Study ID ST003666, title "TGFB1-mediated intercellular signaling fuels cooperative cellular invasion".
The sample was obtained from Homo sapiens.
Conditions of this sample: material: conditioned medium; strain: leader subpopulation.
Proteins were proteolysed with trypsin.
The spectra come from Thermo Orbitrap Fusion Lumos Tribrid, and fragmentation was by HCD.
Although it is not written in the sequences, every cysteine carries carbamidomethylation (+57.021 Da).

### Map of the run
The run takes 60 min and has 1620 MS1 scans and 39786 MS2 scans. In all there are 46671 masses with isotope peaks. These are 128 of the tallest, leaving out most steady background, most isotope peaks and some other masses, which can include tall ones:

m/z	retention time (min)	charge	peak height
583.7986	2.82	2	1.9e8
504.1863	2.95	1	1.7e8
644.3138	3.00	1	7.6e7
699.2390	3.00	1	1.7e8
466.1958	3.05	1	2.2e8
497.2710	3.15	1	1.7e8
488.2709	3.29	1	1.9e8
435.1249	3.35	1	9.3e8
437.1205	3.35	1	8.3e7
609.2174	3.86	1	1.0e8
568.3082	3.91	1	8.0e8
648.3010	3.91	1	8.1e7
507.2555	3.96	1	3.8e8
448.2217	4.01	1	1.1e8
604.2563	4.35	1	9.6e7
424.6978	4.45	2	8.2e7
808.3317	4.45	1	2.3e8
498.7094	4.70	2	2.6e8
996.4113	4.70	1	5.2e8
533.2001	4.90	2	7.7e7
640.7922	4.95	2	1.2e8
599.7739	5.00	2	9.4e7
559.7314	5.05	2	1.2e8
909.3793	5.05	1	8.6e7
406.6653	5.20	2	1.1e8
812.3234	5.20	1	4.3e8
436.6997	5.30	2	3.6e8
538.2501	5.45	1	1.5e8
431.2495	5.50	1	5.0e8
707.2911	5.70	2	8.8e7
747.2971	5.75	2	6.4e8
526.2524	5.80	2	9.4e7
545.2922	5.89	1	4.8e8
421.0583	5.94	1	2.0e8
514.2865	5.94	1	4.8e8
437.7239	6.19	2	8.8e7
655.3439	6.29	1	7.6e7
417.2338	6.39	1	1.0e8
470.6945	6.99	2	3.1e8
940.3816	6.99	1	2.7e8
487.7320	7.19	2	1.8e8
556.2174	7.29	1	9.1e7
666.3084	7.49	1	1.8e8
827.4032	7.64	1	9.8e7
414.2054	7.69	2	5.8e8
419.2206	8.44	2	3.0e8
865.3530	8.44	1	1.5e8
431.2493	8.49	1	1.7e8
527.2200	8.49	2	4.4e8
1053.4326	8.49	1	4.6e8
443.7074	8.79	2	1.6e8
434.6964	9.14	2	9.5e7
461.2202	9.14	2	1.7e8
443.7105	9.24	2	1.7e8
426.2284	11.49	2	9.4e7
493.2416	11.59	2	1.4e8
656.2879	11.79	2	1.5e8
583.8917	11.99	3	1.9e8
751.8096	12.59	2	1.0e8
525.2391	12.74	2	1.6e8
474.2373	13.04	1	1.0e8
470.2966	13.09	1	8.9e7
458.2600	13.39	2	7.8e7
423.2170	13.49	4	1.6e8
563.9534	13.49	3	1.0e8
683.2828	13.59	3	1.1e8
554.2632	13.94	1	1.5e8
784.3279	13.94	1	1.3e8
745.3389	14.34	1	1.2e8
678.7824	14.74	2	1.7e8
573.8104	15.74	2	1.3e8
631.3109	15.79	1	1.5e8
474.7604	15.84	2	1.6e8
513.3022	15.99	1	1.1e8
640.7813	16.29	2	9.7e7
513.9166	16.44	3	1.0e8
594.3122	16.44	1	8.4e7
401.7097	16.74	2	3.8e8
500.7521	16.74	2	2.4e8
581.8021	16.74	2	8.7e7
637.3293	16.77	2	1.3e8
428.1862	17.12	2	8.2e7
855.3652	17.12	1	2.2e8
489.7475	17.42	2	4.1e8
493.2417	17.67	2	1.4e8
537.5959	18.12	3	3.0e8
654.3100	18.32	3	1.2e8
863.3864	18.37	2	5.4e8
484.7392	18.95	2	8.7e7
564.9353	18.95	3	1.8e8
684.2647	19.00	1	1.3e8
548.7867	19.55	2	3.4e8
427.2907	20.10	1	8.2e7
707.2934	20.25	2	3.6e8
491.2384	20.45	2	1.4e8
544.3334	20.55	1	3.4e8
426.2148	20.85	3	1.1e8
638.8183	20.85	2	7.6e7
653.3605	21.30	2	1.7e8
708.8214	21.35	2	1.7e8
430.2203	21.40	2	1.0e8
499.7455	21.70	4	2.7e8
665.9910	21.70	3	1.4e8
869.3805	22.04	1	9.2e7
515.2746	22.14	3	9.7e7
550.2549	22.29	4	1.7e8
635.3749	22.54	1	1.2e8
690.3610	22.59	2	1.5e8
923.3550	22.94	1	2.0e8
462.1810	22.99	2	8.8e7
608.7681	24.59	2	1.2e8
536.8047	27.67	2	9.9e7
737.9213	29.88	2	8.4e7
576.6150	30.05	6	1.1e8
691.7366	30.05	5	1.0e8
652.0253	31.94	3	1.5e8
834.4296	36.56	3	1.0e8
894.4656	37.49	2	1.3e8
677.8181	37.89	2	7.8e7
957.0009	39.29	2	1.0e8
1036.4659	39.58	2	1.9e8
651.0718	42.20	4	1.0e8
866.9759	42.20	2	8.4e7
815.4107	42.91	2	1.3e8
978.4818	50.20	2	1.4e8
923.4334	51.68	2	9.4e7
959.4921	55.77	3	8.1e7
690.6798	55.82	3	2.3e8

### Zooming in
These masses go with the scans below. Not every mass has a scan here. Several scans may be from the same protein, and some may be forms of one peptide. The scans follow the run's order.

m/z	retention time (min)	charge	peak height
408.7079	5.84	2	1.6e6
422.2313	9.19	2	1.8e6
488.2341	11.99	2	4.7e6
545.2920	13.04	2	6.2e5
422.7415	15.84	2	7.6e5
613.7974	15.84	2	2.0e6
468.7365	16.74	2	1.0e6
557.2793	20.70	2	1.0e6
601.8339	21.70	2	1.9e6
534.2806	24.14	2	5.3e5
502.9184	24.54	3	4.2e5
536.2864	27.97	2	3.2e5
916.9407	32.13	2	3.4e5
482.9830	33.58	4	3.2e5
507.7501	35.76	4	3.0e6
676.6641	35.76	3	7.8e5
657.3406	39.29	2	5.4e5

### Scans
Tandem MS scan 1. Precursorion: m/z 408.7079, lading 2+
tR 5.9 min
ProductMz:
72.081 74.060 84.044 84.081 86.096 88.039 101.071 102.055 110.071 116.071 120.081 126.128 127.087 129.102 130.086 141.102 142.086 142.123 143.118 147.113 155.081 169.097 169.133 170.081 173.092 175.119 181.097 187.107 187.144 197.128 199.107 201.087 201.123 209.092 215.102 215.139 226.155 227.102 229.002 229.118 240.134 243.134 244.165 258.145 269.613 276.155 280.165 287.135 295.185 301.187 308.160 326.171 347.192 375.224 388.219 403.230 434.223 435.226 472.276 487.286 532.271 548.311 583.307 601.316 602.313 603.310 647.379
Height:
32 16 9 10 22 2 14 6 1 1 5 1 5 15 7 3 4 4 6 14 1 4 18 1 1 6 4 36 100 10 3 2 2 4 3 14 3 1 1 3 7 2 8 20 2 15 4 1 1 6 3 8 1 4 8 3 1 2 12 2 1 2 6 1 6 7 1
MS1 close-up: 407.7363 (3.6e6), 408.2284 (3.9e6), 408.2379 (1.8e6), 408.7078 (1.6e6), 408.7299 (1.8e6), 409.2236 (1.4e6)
Matched peaks:
187.107,a2
72.081,immonium V
129.102,y1-18
147.113,y1
84.081,immonium K-17
244.165,y2
388.219,y4
130.086,y1-17
301.187,y3
602.313,y6
215.102,b2
226.155,y2-18
487.286,y5
88.039,a1
Candidates:
- DVDVSGPK, 95%

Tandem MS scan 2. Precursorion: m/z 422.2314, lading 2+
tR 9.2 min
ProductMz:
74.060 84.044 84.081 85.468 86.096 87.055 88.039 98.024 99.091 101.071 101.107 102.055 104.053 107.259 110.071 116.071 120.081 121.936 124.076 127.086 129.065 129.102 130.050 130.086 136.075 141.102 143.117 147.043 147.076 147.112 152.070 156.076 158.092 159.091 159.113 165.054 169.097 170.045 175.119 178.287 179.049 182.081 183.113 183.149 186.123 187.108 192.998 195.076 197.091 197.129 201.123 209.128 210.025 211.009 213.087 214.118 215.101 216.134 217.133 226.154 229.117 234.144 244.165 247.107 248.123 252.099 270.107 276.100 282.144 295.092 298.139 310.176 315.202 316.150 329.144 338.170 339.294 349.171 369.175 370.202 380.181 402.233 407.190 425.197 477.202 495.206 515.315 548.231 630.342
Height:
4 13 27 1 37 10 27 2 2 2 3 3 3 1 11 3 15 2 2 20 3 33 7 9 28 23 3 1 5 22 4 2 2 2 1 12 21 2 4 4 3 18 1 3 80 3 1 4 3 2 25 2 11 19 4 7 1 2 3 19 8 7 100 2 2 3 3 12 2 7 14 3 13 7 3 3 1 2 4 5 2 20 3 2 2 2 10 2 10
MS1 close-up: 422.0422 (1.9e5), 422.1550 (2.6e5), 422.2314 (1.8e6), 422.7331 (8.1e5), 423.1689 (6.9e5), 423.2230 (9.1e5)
Matched peaks:
244.165,y2
186.123,a2
86.096,immonium L/I
129.102,y1-18
88.039,immonium D
84.081,immonium K-17
147.112,y1
402.233,y4
226.154,y2-18
298.139,DIS-18 internal
315.202,y3
87.055,a1
630.342,y6
515.315,y5
130.086,y1-17
316.150,DIS internal
214.118,b2
101.107,immonium K
329.144,b3
197.091,b2-17
425.197,b4-17
Candidates:
- NVDISAPK, 99%

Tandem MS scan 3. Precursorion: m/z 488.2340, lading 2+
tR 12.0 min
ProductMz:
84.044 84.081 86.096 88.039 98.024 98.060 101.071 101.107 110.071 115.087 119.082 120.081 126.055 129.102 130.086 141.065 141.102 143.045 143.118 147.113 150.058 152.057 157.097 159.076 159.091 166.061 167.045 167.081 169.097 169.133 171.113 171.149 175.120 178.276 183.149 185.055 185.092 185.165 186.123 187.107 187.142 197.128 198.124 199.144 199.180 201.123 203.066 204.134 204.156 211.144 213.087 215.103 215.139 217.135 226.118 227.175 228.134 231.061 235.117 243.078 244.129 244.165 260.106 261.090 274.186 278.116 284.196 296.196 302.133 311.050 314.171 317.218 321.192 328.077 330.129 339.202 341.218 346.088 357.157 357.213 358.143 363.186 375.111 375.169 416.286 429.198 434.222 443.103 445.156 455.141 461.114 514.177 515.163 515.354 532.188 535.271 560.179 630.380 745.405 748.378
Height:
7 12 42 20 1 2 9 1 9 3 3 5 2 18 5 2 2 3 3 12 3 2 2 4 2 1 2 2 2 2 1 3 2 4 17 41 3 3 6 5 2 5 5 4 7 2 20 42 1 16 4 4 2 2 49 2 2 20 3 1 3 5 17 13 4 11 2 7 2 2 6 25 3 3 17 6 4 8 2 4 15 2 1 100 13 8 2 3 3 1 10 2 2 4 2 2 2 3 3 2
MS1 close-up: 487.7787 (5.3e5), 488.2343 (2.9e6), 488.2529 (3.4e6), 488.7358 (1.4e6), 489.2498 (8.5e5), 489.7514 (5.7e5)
Matched peaks:
86.096,immonium L/I
204.134,y2
317.218,y3
88.039,a1
231.061,b2
203.066,a2
129.102,y1-18
330.129,DDV internal
416.286,y4
84.081,immonium K-17
147.113,y1
461.114,b4
346.088,b3
429.198,DDVV internal
186.123,y2-18
314.171,DVV internal
187.107,y2-17
130.086,y1-17
515.354,y5
443.103,b4-18
630.380,y6
745.405,y7
328.077,b3-18
445.156,DDDV internal
532.188,a5
560.179,b5
101.107,immonium K
Candidates:
- DDDDVVIGK, 99%

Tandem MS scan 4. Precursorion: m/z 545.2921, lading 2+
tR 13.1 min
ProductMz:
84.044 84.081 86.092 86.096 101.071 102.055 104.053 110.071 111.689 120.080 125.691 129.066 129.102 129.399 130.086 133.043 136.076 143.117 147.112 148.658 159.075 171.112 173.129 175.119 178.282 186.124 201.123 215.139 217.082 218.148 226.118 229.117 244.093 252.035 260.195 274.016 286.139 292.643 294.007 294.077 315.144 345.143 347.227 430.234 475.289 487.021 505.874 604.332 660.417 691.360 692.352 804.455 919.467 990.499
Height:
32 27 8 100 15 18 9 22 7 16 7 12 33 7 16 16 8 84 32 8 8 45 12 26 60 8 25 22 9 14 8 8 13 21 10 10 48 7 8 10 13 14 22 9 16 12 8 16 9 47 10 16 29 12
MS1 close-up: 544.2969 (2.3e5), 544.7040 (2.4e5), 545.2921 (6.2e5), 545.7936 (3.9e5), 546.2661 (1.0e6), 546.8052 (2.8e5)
Matched peaks:
86.096,immonium L/I
143.117,a2
286.139,b3
691.360,y6
171.112,b2
129.102,y1-18
84.044,immonium E-18
147.112,y1
919.467,y8
84.081,immonium K-17
201.123,LS internal
347.227,y3
102.055,immonium E
130.086,y1-17
604.332,y5
475.289,y4
804.455,y7
101.071,immonium Q
990.499,y9
173.129,LS-28 internal
260.195,y2
217.082,SE internal
229.117,DL internal
Candidates:
- VADLSEQSLK, 99%

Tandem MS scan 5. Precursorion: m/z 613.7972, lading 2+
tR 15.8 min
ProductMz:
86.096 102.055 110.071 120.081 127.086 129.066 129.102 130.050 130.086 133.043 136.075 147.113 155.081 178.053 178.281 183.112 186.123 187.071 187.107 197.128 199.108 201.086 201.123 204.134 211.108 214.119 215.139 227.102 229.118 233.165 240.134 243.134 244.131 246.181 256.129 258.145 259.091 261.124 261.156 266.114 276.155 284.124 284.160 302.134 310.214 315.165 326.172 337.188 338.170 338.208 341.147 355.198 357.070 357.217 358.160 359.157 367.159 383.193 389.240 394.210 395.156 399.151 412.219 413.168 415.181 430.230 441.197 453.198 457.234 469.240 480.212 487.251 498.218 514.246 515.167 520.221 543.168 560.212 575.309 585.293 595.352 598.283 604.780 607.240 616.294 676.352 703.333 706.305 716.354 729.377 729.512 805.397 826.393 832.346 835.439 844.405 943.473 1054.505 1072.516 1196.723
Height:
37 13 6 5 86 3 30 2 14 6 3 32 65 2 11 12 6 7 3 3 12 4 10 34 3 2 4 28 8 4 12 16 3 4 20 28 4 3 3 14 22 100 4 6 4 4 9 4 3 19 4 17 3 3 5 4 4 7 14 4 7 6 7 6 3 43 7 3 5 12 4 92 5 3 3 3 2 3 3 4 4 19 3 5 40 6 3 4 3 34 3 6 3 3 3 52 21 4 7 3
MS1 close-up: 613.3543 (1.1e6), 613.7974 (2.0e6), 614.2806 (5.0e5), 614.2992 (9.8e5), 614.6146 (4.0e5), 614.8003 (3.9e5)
Matched peaks:
284.124,b3
487.251,y5
127.086,a2
155.081,b2
844.405,y8
430.230,y4
616.294,y6
86.096,immonium L/I
729.377,y7
204.134,y2
147.113,y1
129.102,y1-18
227.102,PE internal
943.473,y9
256.129,a3
598.283,y6-18
355.198,a4
243.134,IE internal
266.114,b3-18
130.086,y1-17
102.055,immonium E
199.108,PE-28 internal
469.240,y5-18
201.123,EV-28 internal
326.172,PEV internal
229.118,EV internal
187.071,EG internal
412.219,y4-18
383.193,b4
441.197,PEVD internal
1072.516,y10
413.168,EGPE internal
186.123,y2-18
498.218,b5
358.160,DIE internal
341.147,GPEG internal
315.165,y3-18
585.293,y11^2+
480.212,b5-18
1054.505,y10-18
215.139,IE-28 internal
415.181,DIEG internal
187.107,y2-17
826.393,y8-18
211.108,EV-18 internal
Candidates:
- GPEVDIEGPEGK, 99%

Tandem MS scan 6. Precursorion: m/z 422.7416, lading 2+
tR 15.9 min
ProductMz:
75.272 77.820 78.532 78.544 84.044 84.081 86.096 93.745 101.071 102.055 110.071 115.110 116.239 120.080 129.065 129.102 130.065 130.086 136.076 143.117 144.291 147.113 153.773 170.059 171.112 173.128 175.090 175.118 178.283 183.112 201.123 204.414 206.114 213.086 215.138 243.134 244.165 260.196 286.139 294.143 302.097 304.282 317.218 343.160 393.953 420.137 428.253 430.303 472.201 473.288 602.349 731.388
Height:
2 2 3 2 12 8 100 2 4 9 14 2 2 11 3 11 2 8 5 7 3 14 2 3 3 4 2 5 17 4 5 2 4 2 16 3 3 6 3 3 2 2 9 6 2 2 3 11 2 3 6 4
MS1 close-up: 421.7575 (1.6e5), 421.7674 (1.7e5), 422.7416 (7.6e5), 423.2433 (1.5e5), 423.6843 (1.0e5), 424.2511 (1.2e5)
Matched peaks:
86.096,immonium L/I
215.138,a2
147.113,y1
84.044,immonium E-18
129.102,y1-18
430.303,y4
102.055,immonium E
317.218,y3
130.086,y1-17
84.081,immonium K-17
143.117,LG-28 internal
260.196,y2
343.160,GDLG internal
602.349,y6
731.388,y7
243.134,b2
286.139,GDL internal
171.112,LG internal
302.097,EGD internal
Candidates:
- LEGDLGLK, 99%

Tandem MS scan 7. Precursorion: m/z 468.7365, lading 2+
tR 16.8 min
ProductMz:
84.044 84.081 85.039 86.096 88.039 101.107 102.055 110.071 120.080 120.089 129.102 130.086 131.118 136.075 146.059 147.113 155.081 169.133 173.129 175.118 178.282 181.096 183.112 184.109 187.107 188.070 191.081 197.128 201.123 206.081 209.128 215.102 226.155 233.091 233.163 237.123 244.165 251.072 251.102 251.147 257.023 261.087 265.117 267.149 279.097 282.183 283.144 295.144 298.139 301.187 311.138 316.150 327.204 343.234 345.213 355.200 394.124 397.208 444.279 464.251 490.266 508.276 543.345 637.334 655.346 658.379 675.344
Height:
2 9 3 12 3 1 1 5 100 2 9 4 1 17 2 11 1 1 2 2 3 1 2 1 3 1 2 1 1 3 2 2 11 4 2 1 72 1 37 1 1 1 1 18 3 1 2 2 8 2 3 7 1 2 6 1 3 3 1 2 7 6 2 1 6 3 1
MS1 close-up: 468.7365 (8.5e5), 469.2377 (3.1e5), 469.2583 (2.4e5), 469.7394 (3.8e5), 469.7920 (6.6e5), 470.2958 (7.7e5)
Matched peaks:
244.165,y2
251.102,a2
136.075,immonium Y
147.113,y1
226.155,y2-18
129.102,y1-18
84.081,immonium K-17
298.139,DVT-18 internal
316.150,DVT internal
130.086,y1-17
279.097,b2
88.039,a1
394.124,b3
658.379,y6
343.234,y3
543.345,y5
444.279,y4
261.087,b2-18
101.107,immonium K
Candidates:
- DYDVTVPK, 99%

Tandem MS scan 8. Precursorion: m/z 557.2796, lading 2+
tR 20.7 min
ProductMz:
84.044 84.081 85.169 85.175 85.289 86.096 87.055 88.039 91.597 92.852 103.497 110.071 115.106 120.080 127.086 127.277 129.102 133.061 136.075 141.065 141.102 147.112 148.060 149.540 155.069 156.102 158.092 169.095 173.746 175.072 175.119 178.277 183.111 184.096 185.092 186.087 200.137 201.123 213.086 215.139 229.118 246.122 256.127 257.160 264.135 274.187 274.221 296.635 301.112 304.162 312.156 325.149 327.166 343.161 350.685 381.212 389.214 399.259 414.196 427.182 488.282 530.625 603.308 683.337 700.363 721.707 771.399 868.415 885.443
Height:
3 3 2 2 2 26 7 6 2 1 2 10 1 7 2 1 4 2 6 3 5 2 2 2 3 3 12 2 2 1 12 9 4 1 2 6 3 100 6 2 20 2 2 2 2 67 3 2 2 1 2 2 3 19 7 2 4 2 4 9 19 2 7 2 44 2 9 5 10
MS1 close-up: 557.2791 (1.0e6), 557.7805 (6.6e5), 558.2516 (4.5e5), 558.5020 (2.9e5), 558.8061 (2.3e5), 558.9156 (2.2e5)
Matched peaks:
201.123,a2
274.187,y2
700.363,y6
86.096,immonium L/I
229.118,b2
343.161,b3
488.282,y4
175.119,y1
158.092,y1-17
885.443,y8
771.399,y7
427.182,PDVD internal
87.055,immonium N
350.685,y6^2+
603.308,y5
88.039,a1
213.086,PD internal
186.087,NA internal
868.415,y8-17
141.102,AP-28 internal
414.196,b4
389.214,y3
683.337,y6-17
257.160,y2-17
185.092,PD-28 internal
312.156,PDV internal
325.149,b3-18
169.095,AP internal
Candidates:
- DINAPDVDVR, 99%

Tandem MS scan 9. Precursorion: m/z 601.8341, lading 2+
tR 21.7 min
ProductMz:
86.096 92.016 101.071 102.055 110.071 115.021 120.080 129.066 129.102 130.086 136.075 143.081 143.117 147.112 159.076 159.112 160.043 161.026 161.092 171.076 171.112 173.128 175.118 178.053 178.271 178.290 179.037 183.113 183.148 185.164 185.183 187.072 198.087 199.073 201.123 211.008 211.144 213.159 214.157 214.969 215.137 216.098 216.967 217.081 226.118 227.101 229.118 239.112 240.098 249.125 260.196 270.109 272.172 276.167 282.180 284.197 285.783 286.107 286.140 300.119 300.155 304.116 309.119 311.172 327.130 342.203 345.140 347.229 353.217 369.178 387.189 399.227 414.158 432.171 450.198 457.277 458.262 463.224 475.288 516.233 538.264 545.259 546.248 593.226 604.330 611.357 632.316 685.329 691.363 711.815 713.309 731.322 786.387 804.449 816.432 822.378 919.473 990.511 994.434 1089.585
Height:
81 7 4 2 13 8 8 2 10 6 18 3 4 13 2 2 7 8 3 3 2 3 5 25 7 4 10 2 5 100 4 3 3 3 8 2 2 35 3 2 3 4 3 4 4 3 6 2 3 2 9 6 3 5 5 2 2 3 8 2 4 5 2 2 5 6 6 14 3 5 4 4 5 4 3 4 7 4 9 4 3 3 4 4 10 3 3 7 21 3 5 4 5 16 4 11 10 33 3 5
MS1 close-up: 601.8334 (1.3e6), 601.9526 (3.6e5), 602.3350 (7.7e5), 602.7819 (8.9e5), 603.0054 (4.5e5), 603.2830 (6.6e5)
Relative to scan 4, the neutral mass is about 113.08 Da heavier. Recurring here: that scan's y2, y3, y4, y5, y6, y7, y8 and y9. Shifted by that mass: scan 4's b2 to 284.197 (b3 here), b3 to 399.227 (b4 here).
Matched peaks:
185.164,a2
86.096,immonium L/I
213.159,b2
990.511,y9
691.363,y6
804.449,y7
347.229,y3
147.112,y1
919.473,y8
129.102,y1-18
604.330,y5
260.196,y2
475.288,y4
201.123,LS internal
286.140,VAD internal
458.262,y4-17
130.086,y1-17
229.118,DL internal
345.140,SEQ internal
327.130,SEQ-18 internal
1089.585,y10
387.189,ADLS internal
216.098,QS internal
217.081,SE internal
457.277,y4-18
432.171,SEQS internal
101.071,immonium Q
399.227,b4
143.117,VA-28 internal
300.155,ADL internal
173.128,LS-28 internal
199.073,SE-18 internal
198.087,QS-18 internal
187.072,AD internal
171.112,VA internal
159.076,AD-28 internal
284.197,b3
102.055,immonium E
183.113,LS-18 internal
Candidates:
- IVADLSEQSLK, 99%

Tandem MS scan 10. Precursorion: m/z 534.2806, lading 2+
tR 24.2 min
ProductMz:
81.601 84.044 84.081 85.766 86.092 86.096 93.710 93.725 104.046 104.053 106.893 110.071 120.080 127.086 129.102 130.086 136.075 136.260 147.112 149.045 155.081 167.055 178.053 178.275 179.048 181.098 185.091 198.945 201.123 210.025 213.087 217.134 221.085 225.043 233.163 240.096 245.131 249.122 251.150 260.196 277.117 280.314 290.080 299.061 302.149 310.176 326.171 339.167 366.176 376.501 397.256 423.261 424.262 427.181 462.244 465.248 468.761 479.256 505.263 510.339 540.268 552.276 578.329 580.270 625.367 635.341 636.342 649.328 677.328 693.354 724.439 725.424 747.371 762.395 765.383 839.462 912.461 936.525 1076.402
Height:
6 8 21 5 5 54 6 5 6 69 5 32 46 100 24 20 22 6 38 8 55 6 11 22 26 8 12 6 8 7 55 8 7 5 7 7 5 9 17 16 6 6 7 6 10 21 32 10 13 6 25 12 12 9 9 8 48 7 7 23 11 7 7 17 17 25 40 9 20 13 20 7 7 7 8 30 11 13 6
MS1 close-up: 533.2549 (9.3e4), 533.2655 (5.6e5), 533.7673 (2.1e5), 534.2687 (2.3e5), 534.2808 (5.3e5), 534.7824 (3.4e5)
Matched peaks:
104.053,immonium M
86.096,immonium L/I
468.761,y8^2+
147.112,y1
110.071,immonium H
839.462,y7
397.256,y3
129.102,y1-18
510.339,y4
84.081,immonium K-17
724.439,y6
677.328,PDVDLH internal
130.086,y1-17
625.367,y5
260.196,y2
936.525,y8
366.176,DLH internal
540.268,PDVDL internal
427.181,PDVD internal
465.248,VDLH internal
Candidates:
- MPDVDLHLK, 99%

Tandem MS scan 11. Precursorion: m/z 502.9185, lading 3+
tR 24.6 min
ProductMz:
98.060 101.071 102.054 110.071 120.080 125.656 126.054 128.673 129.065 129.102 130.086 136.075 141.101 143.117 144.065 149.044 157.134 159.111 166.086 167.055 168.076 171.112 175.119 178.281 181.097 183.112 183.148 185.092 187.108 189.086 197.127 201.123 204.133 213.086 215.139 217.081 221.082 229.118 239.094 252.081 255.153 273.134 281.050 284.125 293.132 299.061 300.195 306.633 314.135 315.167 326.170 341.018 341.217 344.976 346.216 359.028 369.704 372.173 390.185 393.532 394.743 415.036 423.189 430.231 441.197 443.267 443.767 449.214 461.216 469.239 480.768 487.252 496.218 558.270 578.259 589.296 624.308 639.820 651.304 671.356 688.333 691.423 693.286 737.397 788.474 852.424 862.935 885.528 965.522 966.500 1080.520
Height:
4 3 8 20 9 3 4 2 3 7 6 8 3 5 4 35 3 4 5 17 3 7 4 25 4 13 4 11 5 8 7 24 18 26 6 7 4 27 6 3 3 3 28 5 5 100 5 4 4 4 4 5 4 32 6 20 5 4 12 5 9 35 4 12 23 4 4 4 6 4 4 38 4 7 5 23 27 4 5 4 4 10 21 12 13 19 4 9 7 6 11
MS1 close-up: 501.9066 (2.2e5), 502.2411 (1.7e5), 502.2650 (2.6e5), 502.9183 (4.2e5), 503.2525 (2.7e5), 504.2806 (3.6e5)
Matched peaks:
487.252,y5
229.118,b2
624.308,y6
201.123,a2
441.197,PDID internal
589.296,y11^2+
110.071,immonium H
852.424,y8
204.133,y2
430.231,y4
737.397,y7
1080.520,y10
102.054,immonium E
129.102,y1-18
965.522,y9
130.086,y1-17
187.108,y2-17
284.125,GPE internal
469.239,y5-18
326.170,PDI internal
639.820,y12^2+
315.167,y3-18
688.333,y13-18^2+
314.135,DTP internal
Candidates:
- IDTPDIDIHGPEGK, 99%

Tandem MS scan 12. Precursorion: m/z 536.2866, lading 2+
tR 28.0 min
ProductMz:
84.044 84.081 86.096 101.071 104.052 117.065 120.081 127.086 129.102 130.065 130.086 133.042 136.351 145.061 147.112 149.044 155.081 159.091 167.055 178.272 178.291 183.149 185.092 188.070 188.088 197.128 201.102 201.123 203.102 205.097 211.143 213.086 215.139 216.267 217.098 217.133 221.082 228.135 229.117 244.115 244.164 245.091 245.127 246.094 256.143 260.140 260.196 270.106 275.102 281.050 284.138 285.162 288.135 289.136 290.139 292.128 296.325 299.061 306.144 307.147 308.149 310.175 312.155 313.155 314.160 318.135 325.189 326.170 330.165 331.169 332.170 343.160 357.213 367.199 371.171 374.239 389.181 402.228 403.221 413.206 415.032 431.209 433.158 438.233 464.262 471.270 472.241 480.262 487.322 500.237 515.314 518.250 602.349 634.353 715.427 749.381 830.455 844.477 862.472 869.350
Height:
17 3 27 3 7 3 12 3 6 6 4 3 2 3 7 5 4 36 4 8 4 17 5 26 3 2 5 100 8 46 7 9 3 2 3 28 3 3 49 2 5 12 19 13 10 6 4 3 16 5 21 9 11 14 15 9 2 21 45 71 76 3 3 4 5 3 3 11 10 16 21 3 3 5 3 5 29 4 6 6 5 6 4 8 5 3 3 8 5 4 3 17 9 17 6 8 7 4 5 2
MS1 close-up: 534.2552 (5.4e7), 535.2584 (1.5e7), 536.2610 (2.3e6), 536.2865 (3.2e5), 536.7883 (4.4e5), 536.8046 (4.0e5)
Matched peaks:
86.096,immonium L/I
602.349,y5
147.112,y1
830.455,y7
129.102,y1-18
715.427,y6
374.239,y3
464.262,y8^2+
487.322,y4
130.086,y1-17
260.196,y2
84.081,immonium K-17
117.065,a2
357.213,y3-17
145.061,b2
Candidates:
- SGPDLDLNLK, 90%

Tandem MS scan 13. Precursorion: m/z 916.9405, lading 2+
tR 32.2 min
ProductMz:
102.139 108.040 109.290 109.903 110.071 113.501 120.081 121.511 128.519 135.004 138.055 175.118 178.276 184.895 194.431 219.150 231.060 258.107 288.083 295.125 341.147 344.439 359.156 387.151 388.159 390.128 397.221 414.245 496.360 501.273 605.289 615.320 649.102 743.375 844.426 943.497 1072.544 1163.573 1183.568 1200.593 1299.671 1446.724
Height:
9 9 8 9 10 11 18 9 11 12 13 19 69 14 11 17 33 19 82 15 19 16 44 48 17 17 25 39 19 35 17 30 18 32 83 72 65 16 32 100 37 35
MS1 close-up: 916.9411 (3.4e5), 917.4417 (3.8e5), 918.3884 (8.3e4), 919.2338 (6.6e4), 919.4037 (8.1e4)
Matched peaks:
1200.593,y11
844.426,y8
288.083,b3
943.497,y9
1072.544,y10
387.151,b4
359.156,a4
414.245,y4
1299.671,y12
1446.724,y13
501.273,y5
231.060,b2
743.375,y7
1183.568,y11-17
615.320,y6
397.221,y4-17
175.118,y1
258.107,QE internal
120.081,immonium F
Candidates:
- DDGVFVQEVTQNSPAAR, 99%

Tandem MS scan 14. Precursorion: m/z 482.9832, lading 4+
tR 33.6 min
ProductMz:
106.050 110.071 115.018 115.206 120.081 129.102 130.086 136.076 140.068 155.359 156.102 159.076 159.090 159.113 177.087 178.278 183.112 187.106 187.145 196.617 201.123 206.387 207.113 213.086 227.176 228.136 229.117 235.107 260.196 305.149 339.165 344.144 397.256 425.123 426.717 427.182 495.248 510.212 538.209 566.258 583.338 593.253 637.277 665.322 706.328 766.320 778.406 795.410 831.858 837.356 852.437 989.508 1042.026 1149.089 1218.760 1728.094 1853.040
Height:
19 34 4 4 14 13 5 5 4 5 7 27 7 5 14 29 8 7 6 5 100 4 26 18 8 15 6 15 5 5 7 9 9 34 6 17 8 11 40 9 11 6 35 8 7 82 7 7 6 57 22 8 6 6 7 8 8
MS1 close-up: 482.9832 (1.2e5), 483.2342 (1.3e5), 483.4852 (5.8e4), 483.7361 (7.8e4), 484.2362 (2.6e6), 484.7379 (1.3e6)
Matched peaks:
201.123,a2
110.071,immonium H
852.437,y7
427.182,PDVD internal
129.102,y1-18
583.338,y4
397.256,y3
344.144,b3
989.508,y8
495.248,y8^2+
795.410,y6
159.090,immonium W
229.117,b2
426.717,y7^2+
260.196,y2
130.086,y1-17
Candidates:
- DIDAPDVDVHGPDWHLK, 98%

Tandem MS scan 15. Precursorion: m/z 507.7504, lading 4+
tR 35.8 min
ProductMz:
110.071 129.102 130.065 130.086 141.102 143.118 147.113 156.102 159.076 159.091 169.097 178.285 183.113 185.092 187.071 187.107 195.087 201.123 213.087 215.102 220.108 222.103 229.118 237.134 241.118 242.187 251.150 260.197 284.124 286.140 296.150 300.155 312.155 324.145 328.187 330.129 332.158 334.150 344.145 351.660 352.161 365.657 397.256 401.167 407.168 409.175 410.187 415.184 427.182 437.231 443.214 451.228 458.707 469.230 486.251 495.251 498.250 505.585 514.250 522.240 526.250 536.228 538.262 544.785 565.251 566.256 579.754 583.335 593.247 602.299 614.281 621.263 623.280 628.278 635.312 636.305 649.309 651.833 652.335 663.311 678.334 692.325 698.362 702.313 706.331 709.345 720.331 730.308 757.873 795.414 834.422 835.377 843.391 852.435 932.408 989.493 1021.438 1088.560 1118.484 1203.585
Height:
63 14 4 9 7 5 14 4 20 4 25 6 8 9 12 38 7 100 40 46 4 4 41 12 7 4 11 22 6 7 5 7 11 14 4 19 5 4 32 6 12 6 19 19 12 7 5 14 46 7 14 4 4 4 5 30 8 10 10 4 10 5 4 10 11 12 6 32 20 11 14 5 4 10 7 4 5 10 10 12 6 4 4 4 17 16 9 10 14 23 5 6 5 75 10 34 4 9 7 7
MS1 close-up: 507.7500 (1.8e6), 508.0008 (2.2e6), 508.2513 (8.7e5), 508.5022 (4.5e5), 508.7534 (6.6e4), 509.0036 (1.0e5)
Compared with scan 14, the neutral mass is about 99.07 Da heavier. Recurring here: scan 14's y2, y3, y4, y6, y7, y8 and y8^2+. Shifted by that mass: that scan's b2 to 328.187 (b3 here), b3 to 443.214 (b4 here).
Matched peaks:
852.435,y7
110.071,immonium H
427.182,PDVD internal
215.102,b2
187.107,a2
989.493,y8
344.145,DID internal
583.335,y4
495.251,y8^2+
795.414,y6
260.197,y2
330.129,DVD internal
397.256,y3
709.345,y12^2+
757.873,y13^2+
443.214,b4
147.113,y1
129.102,y1-18
415.184,DIDA internal
407.168,HGPD internal
352.161,DVH internal
663.311,PDVDVH internal
602.299,y10^2+
312.155,PDV internal
652.335,y11^2+ 13C
514.250,b5
544.785,y9^2+
505.585,y13^3+
651.833,y11^2+
526.250,PDVDV internal
1088.560,y9
130.086,y1-17
437.231,WHL internal
1203.585,y10
300.155,IDA internal
284.124,DAP internal
649.309,PDWHL internal
834.422,y7-18
536.228,PDWH internal
159.091,immonium W
328.187,b3
698.362,y5
451.228,VDVH internal
242.187,y2-18
Candidates:
- VDIDAPDVDVHGPDWHLK, 99%

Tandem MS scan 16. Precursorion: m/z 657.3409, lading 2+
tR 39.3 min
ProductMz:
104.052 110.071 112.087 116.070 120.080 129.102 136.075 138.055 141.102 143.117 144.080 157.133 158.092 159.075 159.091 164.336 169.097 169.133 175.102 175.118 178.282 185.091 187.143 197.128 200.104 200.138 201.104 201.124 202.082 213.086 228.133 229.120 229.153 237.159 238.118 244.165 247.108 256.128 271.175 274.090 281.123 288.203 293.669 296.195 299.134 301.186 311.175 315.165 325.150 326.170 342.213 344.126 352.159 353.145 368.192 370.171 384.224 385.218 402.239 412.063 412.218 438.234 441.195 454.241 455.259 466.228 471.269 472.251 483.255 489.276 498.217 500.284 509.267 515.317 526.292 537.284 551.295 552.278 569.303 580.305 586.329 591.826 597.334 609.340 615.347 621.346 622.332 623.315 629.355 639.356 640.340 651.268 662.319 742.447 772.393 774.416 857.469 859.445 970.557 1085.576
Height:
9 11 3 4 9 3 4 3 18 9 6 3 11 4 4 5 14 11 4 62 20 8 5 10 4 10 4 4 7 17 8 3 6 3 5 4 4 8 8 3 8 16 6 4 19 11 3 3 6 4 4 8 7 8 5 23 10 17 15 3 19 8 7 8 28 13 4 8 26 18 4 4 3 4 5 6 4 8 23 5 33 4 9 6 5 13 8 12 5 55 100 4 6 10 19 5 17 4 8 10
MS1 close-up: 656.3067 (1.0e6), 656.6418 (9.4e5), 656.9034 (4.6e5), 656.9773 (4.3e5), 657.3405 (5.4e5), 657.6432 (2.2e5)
Matched peaks:
857.469,y8
402.239,y4
301.186,y3
384.224,y4-18
1085.576,y10
742.447,y7
104.052,immonium M
344.126,b3
970.557,y9
629.355,y6
201.104,a2
515.317,y5
591.826,y11^2+
244.165,y2
129.102,y1-18
Candidates:
- MPDIDLNLTGPK, 90%

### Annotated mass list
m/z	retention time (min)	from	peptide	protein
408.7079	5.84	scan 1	DVDVSGPK	AHNAK
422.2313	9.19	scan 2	NVDISAPK	AHNAK
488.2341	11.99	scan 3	DDDDVVIGK	ARPC2
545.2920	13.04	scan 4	VADLSEQSLK	PPP1R7
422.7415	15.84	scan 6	LEGDLGLK	AHNAK
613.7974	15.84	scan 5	GPEVDIEGPEGK	AHNAK
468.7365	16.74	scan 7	DYDVTVPK	AHNAK
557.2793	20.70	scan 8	DINAPDVDVR	AHNAK
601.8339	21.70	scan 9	IVADLSEQSLK	PPP1R7
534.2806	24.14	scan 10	MPDVDLHLK	AHNAK
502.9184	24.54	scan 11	IDTPDIDIHGPEGK	AHNAK
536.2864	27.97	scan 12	SGPDLDLNLK	AHNAK
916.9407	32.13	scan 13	DDGVFVQEVTQNSPAAR	AHNAK
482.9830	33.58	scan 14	DIDAPDVDVHGPDWHLK	AHNAK
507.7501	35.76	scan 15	VDIDAPDVDVHGPDWHLK	AHNAK
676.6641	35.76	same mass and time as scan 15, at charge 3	VDIDAPDVDVHGPDWHLK	AHNAK
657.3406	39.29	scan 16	MPDIDLNLTGPK	AHNAK

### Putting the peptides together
- Scans 1, 2, 5, 6, 7, 8, 10, 11, 12, 13, 14, 15 and 16: 13 peptides of Neuroblast differentiation-associated protein AHNAK (AHNAK, Q09666). These scans cover residues 29-45, 380-387, 731-748, 820-828, 1026-1033, 1410-1417, 1468-1475, 2837-2848, 3915-3924, 4098-4111, 4490-4501 and 5298-5307 of its 5890 residues.
- Scans 4 and 9: 2 peptides of Protein phosphatase 1 regulatory subunit 7 (PPP1R7, Q15435). These scans cover residues 39-49 of its 360 residues.